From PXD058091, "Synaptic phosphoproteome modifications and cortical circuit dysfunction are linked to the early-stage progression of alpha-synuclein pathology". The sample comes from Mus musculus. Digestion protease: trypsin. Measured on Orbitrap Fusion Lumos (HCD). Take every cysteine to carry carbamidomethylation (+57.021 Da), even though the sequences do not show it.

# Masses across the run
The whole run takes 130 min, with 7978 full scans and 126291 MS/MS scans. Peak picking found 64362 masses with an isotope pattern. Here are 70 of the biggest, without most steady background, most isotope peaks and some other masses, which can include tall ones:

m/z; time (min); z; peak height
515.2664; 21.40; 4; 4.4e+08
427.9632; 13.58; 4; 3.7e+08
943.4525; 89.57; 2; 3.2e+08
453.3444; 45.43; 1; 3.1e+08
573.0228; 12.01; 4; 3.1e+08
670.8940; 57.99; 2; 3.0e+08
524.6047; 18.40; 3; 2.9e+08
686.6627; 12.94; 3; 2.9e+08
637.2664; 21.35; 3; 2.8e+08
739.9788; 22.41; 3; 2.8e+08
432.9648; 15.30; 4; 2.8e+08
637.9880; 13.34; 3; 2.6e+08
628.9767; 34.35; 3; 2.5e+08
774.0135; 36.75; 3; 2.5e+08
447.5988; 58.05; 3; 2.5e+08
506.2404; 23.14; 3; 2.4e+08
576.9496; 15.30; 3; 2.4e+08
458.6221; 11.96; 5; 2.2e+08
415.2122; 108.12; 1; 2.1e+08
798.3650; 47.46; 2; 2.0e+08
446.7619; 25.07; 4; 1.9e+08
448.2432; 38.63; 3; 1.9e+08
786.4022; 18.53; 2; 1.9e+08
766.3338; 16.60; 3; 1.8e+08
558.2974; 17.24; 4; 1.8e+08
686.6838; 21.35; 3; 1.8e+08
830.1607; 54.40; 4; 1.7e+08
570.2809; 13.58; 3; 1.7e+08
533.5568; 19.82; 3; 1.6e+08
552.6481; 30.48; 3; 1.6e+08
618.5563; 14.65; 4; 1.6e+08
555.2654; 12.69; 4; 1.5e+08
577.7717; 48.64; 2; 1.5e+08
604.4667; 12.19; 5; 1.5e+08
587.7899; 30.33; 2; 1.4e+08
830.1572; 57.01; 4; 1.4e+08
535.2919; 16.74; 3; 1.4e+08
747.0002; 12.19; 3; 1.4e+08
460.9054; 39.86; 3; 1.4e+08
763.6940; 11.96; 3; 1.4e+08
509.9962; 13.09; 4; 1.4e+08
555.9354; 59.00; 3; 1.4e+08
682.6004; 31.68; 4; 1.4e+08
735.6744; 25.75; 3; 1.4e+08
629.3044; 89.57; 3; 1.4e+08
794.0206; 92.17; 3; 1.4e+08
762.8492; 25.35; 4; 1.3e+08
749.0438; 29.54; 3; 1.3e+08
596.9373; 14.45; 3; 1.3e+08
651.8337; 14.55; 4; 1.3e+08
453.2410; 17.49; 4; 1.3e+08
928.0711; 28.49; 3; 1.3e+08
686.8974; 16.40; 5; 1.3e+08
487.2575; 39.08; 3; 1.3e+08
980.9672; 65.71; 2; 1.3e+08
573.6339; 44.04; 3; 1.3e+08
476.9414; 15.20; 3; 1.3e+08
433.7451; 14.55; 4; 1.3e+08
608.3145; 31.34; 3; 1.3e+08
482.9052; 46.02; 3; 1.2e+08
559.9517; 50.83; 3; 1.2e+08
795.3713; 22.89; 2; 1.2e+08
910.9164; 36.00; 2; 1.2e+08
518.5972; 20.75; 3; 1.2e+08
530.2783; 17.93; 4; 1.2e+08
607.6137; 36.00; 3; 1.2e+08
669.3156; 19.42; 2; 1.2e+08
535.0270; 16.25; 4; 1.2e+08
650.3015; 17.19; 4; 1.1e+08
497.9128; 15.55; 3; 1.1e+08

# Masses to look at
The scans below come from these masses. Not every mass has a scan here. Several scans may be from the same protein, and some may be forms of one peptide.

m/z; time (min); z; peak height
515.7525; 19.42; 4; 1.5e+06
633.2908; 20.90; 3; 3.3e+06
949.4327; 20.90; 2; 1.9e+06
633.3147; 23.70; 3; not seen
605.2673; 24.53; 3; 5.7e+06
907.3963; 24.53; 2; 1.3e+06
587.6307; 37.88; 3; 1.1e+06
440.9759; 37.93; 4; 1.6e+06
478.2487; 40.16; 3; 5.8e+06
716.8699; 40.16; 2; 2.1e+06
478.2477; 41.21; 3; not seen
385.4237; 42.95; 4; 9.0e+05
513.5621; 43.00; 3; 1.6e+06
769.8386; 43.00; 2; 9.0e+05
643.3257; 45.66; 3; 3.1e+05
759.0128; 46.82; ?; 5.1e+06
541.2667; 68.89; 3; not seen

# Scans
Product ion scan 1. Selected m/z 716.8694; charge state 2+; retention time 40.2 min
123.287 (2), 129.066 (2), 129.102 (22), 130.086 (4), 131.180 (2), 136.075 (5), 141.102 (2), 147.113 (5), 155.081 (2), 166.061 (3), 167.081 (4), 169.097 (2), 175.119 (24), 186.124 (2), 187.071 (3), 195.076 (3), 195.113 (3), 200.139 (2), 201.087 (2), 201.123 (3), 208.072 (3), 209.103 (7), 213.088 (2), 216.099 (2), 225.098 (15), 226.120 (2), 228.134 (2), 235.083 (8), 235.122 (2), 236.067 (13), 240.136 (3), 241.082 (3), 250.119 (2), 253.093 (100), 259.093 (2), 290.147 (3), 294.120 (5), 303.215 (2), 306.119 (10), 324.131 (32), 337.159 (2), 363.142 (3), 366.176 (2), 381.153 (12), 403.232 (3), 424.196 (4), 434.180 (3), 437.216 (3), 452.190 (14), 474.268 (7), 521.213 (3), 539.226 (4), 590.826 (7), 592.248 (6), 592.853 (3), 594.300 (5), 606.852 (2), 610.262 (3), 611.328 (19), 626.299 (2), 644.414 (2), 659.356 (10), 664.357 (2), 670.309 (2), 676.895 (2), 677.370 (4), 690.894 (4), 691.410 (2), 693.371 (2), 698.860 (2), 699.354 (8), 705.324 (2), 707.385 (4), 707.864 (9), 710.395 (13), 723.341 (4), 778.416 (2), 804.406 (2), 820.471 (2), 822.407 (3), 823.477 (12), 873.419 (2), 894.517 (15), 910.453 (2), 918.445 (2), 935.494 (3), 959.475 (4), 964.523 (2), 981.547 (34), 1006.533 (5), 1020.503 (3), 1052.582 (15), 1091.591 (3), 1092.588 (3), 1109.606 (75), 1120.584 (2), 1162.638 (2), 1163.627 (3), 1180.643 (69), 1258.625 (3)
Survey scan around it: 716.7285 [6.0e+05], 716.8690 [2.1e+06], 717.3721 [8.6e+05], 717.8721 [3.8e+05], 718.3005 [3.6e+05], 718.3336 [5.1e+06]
Peptide call: DHAGASALVHALDR
Reliability: secure, 99%
What each peak is:
int AG: 129.066
y1: 175.119
int HA: 209.103
int GAS: 216.099
a2: 225.098
b2-18: 235.083
b2: 253.093
y2: 290.147
b3-18: 306.119
b3: 324.131
b4-18: 363.142
b4: 381.153
y3: 403.232
a5: 424.196
b5-18: 434.180
int HALD: 437.216
b5: 452.190
y4: 474.268
b6-18: 521.213
b6: 539.226
y12^2: 590.826
b7-18: 592.248
y5-17: 594.300
b7: 610.262
y5: 611.328
y13^2: 659.356
y6-17: 693.371
b8-18: 705.324
parent-18^2: 707.864
y6: 710.395
b8: 723.341
b9-18: 804.406
b9: 822.407
y7: 823.477
y8: 894.517
b10: 959.475
y9-17: 964.523
y9: 981.547
y10: 1052.582
y11-18: 1091.591
y11-17: 1092.588
y11: 1109.606
y12-18: 1162.638
y12-17: 1163.627
y12: 1180.643
b13: 1258.625

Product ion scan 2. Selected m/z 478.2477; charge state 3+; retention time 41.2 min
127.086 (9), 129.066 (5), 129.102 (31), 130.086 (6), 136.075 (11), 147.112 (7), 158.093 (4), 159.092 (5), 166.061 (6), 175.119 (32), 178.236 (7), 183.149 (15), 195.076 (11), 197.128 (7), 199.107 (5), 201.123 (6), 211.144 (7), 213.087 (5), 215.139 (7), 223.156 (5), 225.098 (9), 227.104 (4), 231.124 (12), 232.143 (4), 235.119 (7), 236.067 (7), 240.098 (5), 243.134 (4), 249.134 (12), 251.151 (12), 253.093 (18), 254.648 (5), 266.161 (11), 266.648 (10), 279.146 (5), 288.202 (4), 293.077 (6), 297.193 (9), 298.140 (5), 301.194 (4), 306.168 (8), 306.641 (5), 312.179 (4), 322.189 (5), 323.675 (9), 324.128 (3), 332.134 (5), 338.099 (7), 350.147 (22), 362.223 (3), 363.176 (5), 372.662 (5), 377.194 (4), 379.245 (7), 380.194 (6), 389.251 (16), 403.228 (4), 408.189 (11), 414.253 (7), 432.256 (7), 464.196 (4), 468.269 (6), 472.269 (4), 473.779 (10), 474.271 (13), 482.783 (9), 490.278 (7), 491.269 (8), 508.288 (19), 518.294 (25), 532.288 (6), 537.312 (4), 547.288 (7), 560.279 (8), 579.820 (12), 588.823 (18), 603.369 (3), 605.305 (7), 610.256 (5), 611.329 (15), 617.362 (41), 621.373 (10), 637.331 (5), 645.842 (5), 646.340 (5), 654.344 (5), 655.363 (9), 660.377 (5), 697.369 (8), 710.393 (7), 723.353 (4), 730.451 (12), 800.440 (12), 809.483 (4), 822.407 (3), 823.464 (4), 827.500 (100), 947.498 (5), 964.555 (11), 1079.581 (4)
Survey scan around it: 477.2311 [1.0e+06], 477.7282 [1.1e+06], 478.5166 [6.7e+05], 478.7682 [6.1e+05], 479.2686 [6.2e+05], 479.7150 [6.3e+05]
Same neutral mass as scan 1, at another charge. Shared peaks include scan 1's b8, b9, y1, y3, y4, y5, y6 and y7.
Peptide call: DHAGASALVHALDR
Reliability: probable, 90%
What each peak is:
y1-17: 158.093
y1: 175.119
a2: 225.098
b2: 253.093
y5^2: 306.168
b3: 324.128
y3: 403.228
y4: 474.271
y9^2: 491.269
b7: 610.256
y5: 611.329
y6: 710.393
b8: 723.353
b9: 822.407
y7: 823.464
Another precursor seems to contribute: KHLEINPDHPIVETLR (4+, m/z 478.52): b2 266.161, y2 288.202, b3 379.245, y3 389.251, b4 508.288, y4 518.294, y5 617.362, b5 621.373, y7 827.500, b8 947.498, y8 964.555, y9 1079.581

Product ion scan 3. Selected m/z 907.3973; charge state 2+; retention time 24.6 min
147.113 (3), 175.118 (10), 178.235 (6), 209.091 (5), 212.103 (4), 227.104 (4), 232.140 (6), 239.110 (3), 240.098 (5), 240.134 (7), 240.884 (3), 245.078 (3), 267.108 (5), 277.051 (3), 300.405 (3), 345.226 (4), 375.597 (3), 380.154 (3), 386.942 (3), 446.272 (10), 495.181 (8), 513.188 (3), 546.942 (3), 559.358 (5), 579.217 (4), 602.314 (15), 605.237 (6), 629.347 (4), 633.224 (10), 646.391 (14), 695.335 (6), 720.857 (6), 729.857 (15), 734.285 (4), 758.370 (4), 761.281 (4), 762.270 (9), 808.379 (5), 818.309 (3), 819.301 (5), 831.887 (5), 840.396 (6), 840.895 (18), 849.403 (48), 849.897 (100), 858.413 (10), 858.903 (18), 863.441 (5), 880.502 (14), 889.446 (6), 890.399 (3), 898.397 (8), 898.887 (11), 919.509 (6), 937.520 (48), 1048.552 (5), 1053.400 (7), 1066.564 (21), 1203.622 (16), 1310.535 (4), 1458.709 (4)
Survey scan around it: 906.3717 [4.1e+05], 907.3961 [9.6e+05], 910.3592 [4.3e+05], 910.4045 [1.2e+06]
Peptide call: QES[+79.9663]ADHEGPHSLTLGR
Reliability: secure, 99%
What each peak is:
y1: 175.118
y2: 232.140
b2-18: 240.098
int HE: 267.108
y3: 345.226
y4: 446.272
b5-98: 513.188
y5: 559.358
y11^2: 602.314
y6: 646.391
y14-98^2: 729.857
parent-98^2: 858.413
y8: 880.502
parent-18^2: 898.397
parent-17^2: 898.887
y9-18: 919.509
y9: 937.520
y10-18: 1048.552
y10: 1066.564
y11: 1203.622
y14-98: 1458.709

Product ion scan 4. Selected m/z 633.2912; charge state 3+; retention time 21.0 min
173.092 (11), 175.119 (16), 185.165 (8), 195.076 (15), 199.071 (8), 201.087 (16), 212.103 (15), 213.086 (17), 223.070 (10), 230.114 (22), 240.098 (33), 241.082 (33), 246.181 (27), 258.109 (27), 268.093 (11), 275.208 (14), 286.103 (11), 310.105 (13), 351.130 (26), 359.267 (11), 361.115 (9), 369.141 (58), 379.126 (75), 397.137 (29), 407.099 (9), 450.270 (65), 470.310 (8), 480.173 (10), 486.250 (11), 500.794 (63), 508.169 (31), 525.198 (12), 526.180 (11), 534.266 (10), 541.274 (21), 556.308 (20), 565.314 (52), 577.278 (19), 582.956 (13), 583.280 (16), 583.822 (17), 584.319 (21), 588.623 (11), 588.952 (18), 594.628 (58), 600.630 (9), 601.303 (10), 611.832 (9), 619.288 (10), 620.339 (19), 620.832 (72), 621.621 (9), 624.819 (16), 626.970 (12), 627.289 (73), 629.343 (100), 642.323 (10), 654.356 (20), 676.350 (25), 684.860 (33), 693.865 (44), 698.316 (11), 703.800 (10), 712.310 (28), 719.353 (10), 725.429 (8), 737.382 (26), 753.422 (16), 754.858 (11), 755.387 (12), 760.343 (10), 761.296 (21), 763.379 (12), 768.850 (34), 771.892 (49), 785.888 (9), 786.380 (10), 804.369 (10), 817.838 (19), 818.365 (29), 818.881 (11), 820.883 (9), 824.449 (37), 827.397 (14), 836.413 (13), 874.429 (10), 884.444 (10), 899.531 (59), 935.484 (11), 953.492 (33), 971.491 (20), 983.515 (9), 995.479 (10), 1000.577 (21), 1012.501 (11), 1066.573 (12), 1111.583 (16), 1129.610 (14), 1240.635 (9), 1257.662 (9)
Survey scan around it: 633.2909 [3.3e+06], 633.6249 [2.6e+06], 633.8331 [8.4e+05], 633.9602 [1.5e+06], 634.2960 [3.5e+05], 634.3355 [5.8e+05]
Peptide call: QES[+79.9663]SEQETPTRGELVK
Reliability: probable, 95%
What each peak is:
a2: 230.114
b2-18: 240.098
b2-17: 241.082
y2: 246.181
b2: 258.109
y3: 359.267
b3-18: 407.099
y8^2: 450.270
y9^2: 500.794
int PTRGE: 541.274
y10-18^2: 556.308
y10^2: 565.314
parent-98^3: 600.630
y11-18^2: 620.339
y11-17^2: 620.832
parent-18^3: 627.289
y11^2: 629.343
int PTRGEL: 654.356
y12-18^2: 684.860
y12^2: 693.865
y13^2: 737.382
b13-18^2: 761.296
y14-98^2: 771.892
b14-18^2: 817.838
y14^2: 820.883
b15-98^2: 827.397
y15-98^2: 836.413
y8: 899.531
y9: 1000.577

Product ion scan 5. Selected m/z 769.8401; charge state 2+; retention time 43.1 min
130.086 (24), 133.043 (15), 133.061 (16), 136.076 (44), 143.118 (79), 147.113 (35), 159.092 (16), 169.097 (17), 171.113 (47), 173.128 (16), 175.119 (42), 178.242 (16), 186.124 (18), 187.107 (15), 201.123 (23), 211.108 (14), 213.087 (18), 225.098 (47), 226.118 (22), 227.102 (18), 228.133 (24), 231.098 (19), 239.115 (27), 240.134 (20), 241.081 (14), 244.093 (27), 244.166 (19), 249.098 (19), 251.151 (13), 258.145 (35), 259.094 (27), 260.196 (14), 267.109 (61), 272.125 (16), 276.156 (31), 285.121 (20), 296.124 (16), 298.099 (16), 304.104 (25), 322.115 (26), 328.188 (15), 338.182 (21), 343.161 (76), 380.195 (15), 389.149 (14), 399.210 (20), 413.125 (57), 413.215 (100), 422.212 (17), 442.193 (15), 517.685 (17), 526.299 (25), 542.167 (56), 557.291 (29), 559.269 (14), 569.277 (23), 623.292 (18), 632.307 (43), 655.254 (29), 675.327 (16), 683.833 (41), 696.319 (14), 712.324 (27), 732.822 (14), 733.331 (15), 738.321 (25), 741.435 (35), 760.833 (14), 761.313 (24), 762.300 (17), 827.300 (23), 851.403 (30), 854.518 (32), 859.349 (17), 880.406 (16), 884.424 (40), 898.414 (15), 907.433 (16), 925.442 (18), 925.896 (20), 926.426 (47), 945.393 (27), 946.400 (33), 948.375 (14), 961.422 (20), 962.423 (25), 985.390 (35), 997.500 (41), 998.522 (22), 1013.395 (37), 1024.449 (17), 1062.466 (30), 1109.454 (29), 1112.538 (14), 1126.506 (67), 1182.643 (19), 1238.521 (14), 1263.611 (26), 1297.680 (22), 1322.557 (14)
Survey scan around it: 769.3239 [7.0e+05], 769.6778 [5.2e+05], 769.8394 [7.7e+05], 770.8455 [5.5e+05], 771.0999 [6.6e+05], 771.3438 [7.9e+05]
Peptide call: DCHELDGWIHEK
Reliability: secure, 99%
What each peak is:
y1-17: 130.086
imm(C(cam)): 133.043
y1: 147.113
imm(W): 159.092
y2-18: 258.145
y2: 276.156
int HEL: 380.195
b3: 413.125
y3: 413.215
y4: 526.299
b4: 542.167
y10^2: 632.307
b5: 655.254
y11^2: 712.324
parent-18^2: 760.833
b7: 827.300
y7: 884.424
y8: 997.500
y10: 1263.611

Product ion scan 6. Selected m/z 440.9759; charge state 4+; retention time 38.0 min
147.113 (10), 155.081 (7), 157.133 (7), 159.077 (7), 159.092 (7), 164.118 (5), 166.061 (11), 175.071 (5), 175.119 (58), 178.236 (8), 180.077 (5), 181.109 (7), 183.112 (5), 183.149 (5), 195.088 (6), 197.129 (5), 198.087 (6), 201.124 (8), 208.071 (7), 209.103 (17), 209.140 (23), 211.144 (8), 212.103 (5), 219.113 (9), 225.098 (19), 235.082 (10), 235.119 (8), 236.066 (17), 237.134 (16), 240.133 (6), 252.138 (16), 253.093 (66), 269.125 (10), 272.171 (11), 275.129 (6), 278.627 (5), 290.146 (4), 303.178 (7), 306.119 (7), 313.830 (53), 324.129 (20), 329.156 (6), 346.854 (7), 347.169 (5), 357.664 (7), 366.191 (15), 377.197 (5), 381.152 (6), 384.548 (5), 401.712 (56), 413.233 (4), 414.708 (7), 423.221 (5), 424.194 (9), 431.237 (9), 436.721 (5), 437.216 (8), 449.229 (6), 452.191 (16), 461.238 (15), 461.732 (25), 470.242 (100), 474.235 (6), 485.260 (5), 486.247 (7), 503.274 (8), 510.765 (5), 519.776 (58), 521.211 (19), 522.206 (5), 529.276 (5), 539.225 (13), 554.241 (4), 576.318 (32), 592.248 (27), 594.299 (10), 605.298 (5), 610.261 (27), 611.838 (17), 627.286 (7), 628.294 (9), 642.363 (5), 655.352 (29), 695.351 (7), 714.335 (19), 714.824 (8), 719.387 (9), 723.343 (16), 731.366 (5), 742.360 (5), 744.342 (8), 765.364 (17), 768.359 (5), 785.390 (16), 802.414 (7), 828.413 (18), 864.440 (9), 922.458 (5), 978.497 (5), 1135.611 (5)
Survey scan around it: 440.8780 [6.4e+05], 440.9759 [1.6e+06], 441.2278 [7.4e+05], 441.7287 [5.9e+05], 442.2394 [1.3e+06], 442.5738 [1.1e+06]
Against scan 1, this peptide measures about 328.15 Da heavier. Recurring here: that scan's b3, b4, b5, b6, b7, b8, y1 and y2. Moved by the same mass: scan 1's y4 to 802.414 (y7 here).
Peptide call: DHAGASALVHALDRGDR
Reliability: secure, 99%
What each peak is:
int AS: 159.077
y1: 175.119
int HA-28: 181.109
int HA: 209.103
int VH-28: 209.140
a2: 225.098
b2-18: 235.082
int VH: 237.134
y4^2: 252.138
b2: 253.093
y2: 290.146
b3-18: 306.119
y8^3: 313.830
b3: 324.129
y3-18: 329.156
y9^3: 346.854
y3: 347.169
y6^2: 366.191
b4: 381.152
y10^3: 384.548
y7^2: 401.712
a5: 424.194
parent-17^4: 436.721
int HALD: 437.216
b5: 452.191
y8-18^2: 461.238
y8-17^2: 461.732
y8^2: 470.242
y4-18: 485.260
y4-17: 486.247
y4: 503.274
y9-18^2: 510.765
y9^2: 519.776
b6-18: 521.211
b6: 539.225
y10^2: 576.318
b7-18: 592.248
b7: 610.261
y11^2: 611.838
y12^2: 655.352
a8: 695.351
y14^2: 719.387
b8: 723.343
y7-17: 785.390
y7: 802.414
y8-17: 922.458

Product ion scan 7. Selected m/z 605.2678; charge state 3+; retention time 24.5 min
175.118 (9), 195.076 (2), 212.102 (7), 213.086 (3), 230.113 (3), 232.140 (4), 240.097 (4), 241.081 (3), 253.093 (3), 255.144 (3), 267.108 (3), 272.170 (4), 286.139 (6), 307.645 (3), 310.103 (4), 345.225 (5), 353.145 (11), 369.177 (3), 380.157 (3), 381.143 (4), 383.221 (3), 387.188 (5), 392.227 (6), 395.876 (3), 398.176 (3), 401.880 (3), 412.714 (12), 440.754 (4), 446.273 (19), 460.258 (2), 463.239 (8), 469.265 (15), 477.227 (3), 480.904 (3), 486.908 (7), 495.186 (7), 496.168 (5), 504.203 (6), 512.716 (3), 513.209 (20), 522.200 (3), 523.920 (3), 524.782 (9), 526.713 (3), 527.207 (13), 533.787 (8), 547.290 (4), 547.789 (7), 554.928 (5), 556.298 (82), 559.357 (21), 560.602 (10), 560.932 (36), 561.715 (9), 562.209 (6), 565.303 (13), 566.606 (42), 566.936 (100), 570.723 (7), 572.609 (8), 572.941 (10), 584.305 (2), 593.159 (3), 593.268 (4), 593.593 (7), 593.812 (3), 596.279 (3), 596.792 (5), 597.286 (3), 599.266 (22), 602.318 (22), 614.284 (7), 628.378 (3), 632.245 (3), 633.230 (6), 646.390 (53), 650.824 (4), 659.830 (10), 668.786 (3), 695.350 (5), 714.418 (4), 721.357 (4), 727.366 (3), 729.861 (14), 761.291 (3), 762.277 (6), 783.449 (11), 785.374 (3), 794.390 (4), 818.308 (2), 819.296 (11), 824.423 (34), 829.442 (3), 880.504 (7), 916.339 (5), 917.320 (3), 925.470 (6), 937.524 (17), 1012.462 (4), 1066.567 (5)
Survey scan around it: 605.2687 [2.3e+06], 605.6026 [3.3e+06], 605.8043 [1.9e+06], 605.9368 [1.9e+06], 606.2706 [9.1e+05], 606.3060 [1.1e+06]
The same neutral mass as scan 3, in a different charge state and at about the same time. The peaks in common include that scan's y3, y4, y5, y6, y8, y9, y10 and y11^2.
Peptide call: QES[+79.9663]ADHEGPHSLTLGR
Reliability: secure, 99%
What each peak is:
y1: 175.118
a2: 230.113
y2: 232.140
b2-18: 240.097
b2-17: 241.081
y3: 345.225
y7-18^2: 383.221
y7^2: 392.227
y8^2: 440.754
y4: 446.273
y9-18^2: 460.258
y9^2: 469.265
y10-18^2: 524.782
y10^2: 533.787
y5: 559.357
parent-98^3: 572.609
parent-98^3+i: 572.941
b5-18: 593.159
parent-18^3: 599.266
y11^2: 602.318
y6-18: 628.378
y6: 646.390
y12-18^2: 650.824
y12^2: 659.830
y13^2: 695.350
y14-98^2: 729.861
y7: 783.449
y8: 880.504
y9: 937.524
y10: 1066.567

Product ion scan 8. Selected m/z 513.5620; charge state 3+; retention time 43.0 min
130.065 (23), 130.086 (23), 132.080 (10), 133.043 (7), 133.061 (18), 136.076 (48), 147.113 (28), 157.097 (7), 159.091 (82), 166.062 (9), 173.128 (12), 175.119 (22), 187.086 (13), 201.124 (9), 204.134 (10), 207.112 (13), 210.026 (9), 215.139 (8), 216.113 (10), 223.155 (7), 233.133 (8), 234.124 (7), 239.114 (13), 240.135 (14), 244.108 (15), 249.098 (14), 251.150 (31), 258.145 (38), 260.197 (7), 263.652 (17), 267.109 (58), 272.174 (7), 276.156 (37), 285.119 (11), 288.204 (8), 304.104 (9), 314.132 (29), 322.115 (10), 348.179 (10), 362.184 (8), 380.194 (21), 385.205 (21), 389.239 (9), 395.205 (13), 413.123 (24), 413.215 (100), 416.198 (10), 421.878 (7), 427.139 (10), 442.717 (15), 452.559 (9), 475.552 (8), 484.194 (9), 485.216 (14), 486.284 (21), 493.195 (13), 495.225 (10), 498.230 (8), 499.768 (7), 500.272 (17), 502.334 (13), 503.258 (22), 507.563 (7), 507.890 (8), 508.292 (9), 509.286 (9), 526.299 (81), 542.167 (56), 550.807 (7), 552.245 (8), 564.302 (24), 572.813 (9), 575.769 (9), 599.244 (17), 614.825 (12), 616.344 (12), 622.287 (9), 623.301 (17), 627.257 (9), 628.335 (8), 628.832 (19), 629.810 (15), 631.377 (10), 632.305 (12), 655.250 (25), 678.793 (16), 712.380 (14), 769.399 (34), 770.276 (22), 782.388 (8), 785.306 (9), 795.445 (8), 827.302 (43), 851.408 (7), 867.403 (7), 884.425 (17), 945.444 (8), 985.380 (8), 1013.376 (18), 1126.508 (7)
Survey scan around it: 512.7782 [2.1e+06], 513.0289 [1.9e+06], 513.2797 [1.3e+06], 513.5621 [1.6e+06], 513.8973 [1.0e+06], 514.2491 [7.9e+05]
Same neutral mass as scan 5, in a different charge state and at about the same time. Shared peaks include that scan's b5, b7, y1, y2, y3, y4, y7 and y10^2.
Peptide call: DCHELDGWIHEK
Reliability: secure, 99%
What each peak is:
y1-17: 130.086
imm(C(cam)): 133.043
y1: 147.113
imm(W): 159.091
y3^2: 207.112
int GW-28: 216.113
int IH-28: 223.155
int HE-28: 239.114
int GW: 244.108
int HE-18: 249.098
int IH: 251.150
y2-18: 258.145
y4^2: 263.652
int HE: 267.109
y2: 276.156
y5-17^2: 348.179
int HEL-18: 362.184
int HEL: 380.194
y6^2: 385.205
y3-18: 395.205
b3: 413.123
y3: 413.215
y10^3: 421.878
int CHE: 427.139
y7^2: 442.717
parent-18^3: 507.563
parent-17^3: 507.890
y4-18: 508.292
y4: 526.299
b4: 542.167
y10-18^2: 623.301
a5: 627.257
y10^2: 632.305
b5: 655.250
y5: 712.380
y6: 769.399
b6: 770.276
b7: 827.302
y7-17: 867.403
y7: 884.425
a8: 985.380
b8: 1013.376

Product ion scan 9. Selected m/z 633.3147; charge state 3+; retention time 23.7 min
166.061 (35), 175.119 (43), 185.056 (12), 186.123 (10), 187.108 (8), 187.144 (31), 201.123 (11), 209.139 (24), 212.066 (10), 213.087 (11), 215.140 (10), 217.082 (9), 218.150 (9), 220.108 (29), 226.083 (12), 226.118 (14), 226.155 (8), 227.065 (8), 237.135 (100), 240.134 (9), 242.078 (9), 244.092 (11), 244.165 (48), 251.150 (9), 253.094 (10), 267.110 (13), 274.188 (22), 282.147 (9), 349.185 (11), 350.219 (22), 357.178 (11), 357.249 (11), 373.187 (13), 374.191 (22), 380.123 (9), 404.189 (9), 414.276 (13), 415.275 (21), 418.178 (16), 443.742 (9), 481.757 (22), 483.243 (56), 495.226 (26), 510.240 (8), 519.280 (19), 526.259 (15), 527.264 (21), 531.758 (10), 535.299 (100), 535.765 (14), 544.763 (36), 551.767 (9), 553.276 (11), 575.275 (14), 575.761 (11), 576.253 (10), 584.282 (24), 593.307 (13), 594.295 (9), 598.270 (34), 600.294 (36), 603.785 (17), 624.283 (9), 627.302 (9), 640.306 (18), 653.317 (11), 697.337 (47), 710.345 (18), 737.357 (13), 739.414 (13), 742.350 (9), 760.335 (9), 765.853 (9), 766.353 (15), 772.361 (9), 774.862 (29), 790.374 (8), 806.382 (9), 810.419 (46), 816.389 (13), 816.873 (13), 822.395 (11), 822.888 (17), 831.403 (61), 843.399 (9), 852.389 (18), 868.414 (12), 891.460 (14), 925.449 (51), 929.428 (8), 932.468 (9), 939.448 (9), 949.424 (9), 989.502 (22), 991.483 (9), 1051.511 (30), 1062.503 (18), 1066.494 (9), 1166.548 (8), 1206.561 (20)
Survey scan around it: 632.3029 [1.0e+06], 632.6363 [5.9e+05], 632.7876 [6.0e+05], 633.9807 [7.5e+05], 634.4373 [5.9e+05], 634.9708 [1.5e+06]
Peptide call: VHLENVGSHDIVDGNHR
Reliability: secure, 99%
What each peak is:
y1: 175.119
a2: 209.139
int EN-18: 226.083
b2: 237.135
b4^2: 240.134
int EN: 244.092
int HL: 251.150
int HD: 253.094
b3: 350.219
int LEN: 357.178
y4: 483.243
y9^2: 531.758
b10^2: 544.763
y10^2: 575.275
b5: 593.307
y5: 598.270
y16^3: 600.294
y11^2: 603.785
y12^2: 653.317
y6: 697.337
y13^2: 710.345
y14-18^2: 765.853
y14-17^2: 766.353
y14^2: 774.862
y7: 810.419
y15-18^2: 822.395
y15-17^2: 822.888
y15^2: 831.403
y8: 925.449
y9: 1062.503
y11: 1206.561

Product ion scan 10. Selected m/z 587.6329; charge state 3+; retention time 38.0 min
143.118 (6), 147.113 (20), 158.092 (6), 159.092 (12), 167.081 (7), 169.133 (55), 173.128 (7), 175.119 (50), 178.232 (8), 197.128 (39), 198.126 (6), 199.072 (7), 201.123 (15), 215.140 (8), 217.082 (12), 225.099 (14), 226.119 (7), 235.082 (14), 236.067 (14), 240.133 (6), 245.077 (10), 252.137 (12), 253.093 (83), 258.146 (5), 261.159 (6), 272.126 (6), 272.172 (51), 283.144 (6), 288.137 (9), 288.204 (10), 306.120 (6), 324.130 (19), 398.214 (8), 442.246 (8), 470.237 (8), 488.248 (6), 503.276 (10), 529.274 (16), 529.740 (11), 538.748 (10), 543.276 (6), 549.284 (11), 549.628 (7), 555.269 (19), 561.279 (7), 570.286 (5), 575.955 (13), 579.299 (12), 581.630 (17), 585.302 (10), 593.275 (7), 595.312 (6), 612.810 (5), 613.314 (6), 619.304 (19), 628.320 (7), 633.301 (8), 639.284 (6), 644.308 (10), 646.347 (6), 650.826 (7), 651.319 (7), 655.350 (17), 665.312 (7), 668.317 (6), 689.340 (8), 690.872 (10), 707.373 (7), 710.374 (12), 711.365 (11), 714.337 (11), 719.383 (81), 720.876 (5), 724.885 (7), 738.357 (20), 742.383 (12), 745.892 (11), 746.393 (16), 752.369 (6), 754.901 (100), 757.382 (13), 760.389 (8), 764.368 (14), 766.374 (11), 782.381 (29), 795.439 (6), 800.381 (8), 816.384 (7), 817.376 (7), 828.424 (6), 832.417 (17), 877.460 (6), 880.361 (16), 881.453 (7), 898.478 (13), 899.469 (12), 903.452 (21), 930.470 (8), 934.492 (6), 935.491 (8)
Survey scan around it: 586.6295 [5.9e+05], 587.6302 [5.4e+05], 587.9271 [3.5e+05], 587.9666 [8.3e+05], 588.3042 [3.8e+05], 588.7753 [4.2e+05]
The same neutral mass as scan 6, at another charge and at about the same time. The peaks in common include scan 6's b2, b3, y1, y4, y4^2, y8^2, y12^2 and y14^2.
Peptide call: DHAGASALVHALDRGDR
Reliability: probable, 90%
What each peak is:
y1-17: 158.092
y1: 175.119
a2: 225.099
b2-18: 235.082
y4^2: 252.137
b2: 253.093
b3-18: 306.120
b3: 324.130
y8^2: 470.237
y4: 503.276
parent-18^3: 581.630
y12-18^2: 646.347
y12^2: 655.350
y13^2: 690.872
y14-18^2: 710.374
y14^2: 719.383
y15-18^2: 745.892
y15-17^2: 746.393
y15^2: 754.901

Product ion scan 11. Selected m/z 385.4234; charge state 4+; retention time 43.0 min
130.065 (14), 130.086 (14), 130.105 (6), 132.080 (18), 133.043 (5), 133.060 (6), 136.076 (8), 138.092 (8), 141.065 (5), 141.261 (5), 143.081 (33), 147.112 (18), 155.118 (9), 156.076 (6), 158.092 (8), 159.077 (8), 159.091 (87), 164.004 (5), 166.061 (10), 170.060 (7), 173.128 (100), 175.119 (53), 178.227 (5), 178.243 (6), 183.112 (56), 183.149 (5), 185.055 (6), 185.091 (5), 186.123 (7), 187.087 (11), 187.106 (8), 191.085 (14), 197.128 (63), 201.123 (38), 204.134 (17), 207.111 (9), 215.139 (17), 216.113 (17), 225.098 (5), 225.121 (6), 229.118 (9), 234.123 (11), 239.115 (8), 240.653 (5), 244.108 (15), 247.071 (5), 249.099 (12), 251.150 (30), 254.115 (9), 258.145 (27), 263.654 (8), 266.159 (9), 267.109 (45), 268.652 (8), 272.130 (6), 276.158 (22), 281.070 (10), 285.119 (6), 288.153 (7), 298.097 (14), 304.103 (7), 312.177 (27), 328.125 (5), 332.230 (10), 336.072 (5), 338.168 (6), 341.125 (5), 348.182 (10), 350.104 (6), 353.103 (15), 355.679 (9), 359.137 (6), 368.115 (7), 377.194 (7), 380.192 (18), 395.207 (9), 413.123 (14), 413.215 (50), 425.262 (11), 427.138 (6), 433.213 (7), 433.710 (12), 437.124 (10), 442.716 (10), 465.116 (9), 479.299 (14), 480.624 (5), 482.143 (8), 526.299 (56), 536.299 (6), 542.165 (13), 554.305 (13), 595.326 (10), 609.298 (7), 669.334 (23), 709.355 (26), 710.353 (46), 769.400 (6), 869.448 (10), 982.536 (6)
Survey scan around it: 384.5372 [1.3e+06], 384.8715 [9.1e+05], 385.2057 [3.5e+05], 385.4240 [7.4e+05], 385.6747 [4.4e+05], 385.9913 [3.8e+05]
Same neutral mass as scan 8, in a different charge state and at about the same time. The peaks in common include scan 8's y1, y2, y3, y3^2, y4, y4^2, y6 and y7^2.
Peptide call: DCHELDGWIHEK
Reliability: secure, 99%
What each peak is:
y1-17: 130.086
imm(C(cam)): 133.043
y1: 147.112
imm(W): 159.091
y3^2: 207.111
y2-18: 258.145
y4^2: 263.654
y2: 276.158
b5^2: 328.125
y5-17^2: 348.182
int DGW: 359.137
int HEL: 380.192
y3-18: 395.207
b3: 413.123
y3: 413.215
int CHE: 427.138
y7-18^2: 433.710
y7^2: 442.716
y4: 526.299
b4: 542.165
y6: 769.400
Another precursor seems to contribute: EVSMDDHKLSLDELHR (5+, m/z 385.59): y1 175.119, b2 229.118, y2 312.177, y3 425.262, y4 554.305, y5 669.334, y7 869.448, y8 982.536

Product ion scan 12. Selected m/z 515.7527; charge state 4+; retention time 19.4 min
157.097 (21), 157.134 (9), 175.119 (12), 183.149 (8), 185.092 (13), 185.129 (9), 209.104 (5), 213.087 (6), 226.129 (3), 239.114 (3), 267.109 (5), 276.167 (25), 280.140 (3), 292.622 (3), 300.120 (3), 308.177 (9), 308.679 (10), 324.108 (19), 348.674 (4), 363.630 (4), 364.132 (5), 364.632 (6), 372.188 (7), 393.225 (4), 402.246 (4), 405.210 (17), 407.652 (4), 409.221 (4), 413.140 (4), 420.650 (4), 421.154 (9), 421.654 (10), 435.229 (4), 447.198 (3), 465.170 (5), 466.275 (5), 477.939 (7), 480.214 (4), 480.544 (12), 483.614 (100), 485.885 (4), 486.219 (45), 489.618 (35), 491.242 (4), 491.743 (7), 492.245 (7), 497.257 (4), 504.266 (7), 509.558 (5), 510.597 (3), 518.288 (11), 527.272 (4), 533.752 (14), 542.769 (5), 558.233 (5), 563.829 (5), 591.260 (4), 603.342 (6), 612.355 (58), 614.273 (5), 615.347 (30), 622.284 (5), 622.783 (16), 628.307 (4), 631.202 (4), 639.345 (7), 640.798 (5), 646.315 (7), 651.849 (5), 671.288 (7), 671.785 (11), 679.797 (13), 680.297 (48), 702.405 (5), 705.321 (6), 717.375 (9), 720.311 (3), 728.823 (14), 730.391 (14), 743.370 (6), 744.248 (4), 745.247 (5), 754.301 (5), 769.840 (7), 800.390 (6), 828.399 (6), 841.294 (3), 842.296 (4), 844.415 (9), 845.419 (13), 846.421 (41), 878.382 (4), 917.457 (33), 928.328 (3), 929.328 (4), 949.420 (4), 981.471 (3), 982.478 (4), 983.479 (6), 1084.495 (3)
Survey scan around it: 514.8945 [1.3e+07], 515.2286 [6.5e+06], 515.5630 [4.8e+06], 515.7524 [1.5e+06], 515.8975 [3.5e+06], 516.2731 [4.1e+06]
Peptide call: HAALKEEVDQREEDYAR isolated at M+1
Reliability: probable, 90%
What each peak is:
y1: 175.119
b2: 209.104
b3: 280.140
b4: 393.225
y3: 409.221
b9^2: 497.257
y8^2: 533.752
y9^2: 591.260
y10^2: 640.798
y11^2: 705.321
y12^2: 769.840

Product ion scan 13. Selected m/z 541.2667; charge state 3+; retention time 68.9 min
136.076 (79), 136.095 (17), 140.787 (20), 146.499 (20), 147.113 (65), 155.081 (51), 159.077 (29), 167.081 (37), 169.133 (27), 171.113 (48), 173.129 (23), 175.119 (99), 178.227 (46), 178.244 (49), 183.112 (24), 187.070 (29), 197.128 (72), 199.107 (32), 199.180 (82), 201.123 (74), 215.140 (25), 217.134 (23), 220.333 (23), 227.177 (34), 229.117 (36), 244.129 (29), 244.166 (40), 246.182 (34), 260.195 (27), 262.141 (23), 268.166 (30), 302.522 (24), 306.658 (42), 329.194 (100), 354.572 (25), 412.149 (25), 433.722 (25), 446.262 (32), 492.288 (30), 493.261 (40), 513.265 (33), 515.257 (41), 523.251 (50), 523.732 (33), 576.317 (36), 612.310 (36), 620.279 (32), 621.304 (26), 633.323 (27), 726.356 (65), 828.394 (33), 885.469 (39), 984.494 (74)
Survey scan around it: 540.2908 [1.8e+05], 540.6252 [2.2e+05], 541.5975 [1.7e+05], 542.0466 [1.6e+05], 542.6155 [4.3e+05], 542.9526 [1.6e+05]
Peptide call: LLGGFQS[+79.9663]LGGPGEPGR
Reliability: probable, 90%
What each peak is:
y1: 175.119
a2: 199.180
b2: 227.177
y6^2: 306.658
y3: 329.194
y5: 515.257
y6: 612.310
y8: 726.356

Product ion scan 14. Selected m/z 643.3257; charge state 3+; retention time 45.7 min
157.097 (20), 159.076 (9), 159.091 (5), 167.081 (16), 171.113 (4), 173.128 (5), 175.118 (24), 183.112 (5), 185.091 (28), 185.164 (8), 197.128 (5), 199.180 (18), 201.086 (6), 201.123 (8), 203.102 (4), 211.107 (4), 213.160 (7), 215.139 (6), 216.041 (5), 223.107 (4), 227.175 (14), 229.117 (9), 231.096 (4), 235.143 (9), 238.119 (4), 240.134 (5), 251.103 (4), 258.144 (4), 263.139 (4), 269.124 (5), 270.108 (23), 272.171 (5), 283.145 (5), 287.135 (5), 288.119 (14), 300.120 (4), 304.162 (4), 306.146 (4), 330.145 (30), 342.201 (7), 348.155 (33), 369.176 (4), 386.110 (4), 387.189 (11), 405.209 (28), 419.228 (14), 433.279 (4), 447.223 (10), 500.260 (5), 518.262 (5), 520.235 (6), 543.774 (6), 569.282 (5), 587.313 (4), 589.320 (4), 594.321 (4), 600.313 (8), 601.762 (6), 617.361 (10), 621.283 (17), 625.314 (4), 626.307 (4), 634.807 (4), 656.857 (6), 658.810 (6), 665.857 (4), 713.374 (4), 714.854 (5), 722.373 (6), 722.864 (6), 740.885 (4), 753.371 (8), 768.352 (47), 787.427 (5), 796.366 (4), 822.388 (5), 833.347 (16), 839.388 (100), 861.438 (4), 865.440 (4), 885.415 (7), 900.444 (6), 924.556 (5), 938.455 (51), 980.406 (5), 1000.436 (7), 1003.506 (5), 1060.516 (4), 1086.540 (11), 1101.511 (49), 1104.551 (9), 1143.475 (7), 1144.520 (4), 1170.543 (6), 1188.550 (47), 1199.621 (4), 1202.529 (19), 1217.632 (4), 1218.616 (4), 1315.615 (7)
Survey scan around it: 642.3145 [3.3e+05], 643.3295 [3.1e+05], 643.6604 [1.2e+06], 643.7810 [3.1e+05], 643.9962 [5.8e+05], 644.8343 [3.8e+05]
Peptide call: GTEVIIITTDTS[+79.9663]PSGTKK
Reliability: favoured, 75%
Close rivals: GTEVIIITTDT[+79.9663]SPSGTKK (outside chance, 15%)
What each peak is (top candidate):
b2: 159.076
b3-18: 270.108
b3: 288.119
b4-18: 369.176
b4: 387.189
y4: 433.279
y11^2: 601.762
y6: 617.361
y13-98^2: 665.857
y13^2: 714.854
y8-98: 787.427
y8: 885.415
y9: 1000.436
y10-98: 1003.506
y11-98: 1104.551
y11: 1202.529
y12-98: 1217.632
y12: 1315.615

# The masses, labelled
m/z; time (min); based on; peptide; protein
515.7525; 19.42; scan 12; HAALKEEVDQREEDYAR isolated at M+1; Sptbn4
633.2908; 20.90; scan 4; QES[+79.9663]SEQETPTRGELVK; Sptbn4
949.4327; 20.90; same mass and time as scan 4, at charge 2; QES[+79.9663]SEQETPTRGELVK; Sptbn4
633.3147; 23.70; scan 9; VHLENVGSHDIVDGNHR; Sptbn4
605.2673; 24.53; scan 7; QES[+79.9663]ADHEGPHSLTLGR; Sptbn4
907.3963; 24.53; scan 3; QES[+79.9663]ADHEGPHSLTLGR; Sptbn4
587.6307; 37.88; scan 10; DHAGASALVHALDRGDR; Ankrd34a
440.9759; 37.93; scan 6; DHAGASALVHALDRGDR; Ankrd34a
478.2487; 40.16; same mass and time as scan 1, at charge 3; DHAGASALVHALDR; Ankrd34a
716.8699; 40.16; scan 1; DHAGASALVHALDR; Ankrd34a
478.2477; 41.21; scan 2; DHAGASALVHALDR; Ankrd34a
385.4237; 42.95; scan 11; DCHELDGWIHEK; Sptbn4
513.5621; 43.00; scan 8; DCHELDGWIHEK; Sptbn4
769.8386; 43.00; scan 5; DCHELDGWIHEK; Sptbn4
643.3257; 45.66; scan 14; GTEVIIITTDTS[+79.9663]PSGTKK (site uncertain); Ankrd34a
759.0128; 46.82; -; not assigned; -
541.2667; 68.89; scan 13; LLGGFQS[+79.9663]LGGPGEPGR; Ankrd34a

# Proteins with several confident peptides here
- Scans 1, 2, 6, 10, 13 and 14: 4 peptides of Ankyrin repeat domain 34A (Ankrd34a, B2RW11). These scans cover residues 108-124, 138-155 and 480-495 of its 495 residues.
- Scans 3, 4, 5, 7, 8, 9, 11 and 12: 5 peptides of Spectrin beta chain (Sptbn4, Q8VIE5). These scans cover residues 136-152, 1128-1144, 1309-1320, 2266-2281 and 2299-2314 of its 2561 residues.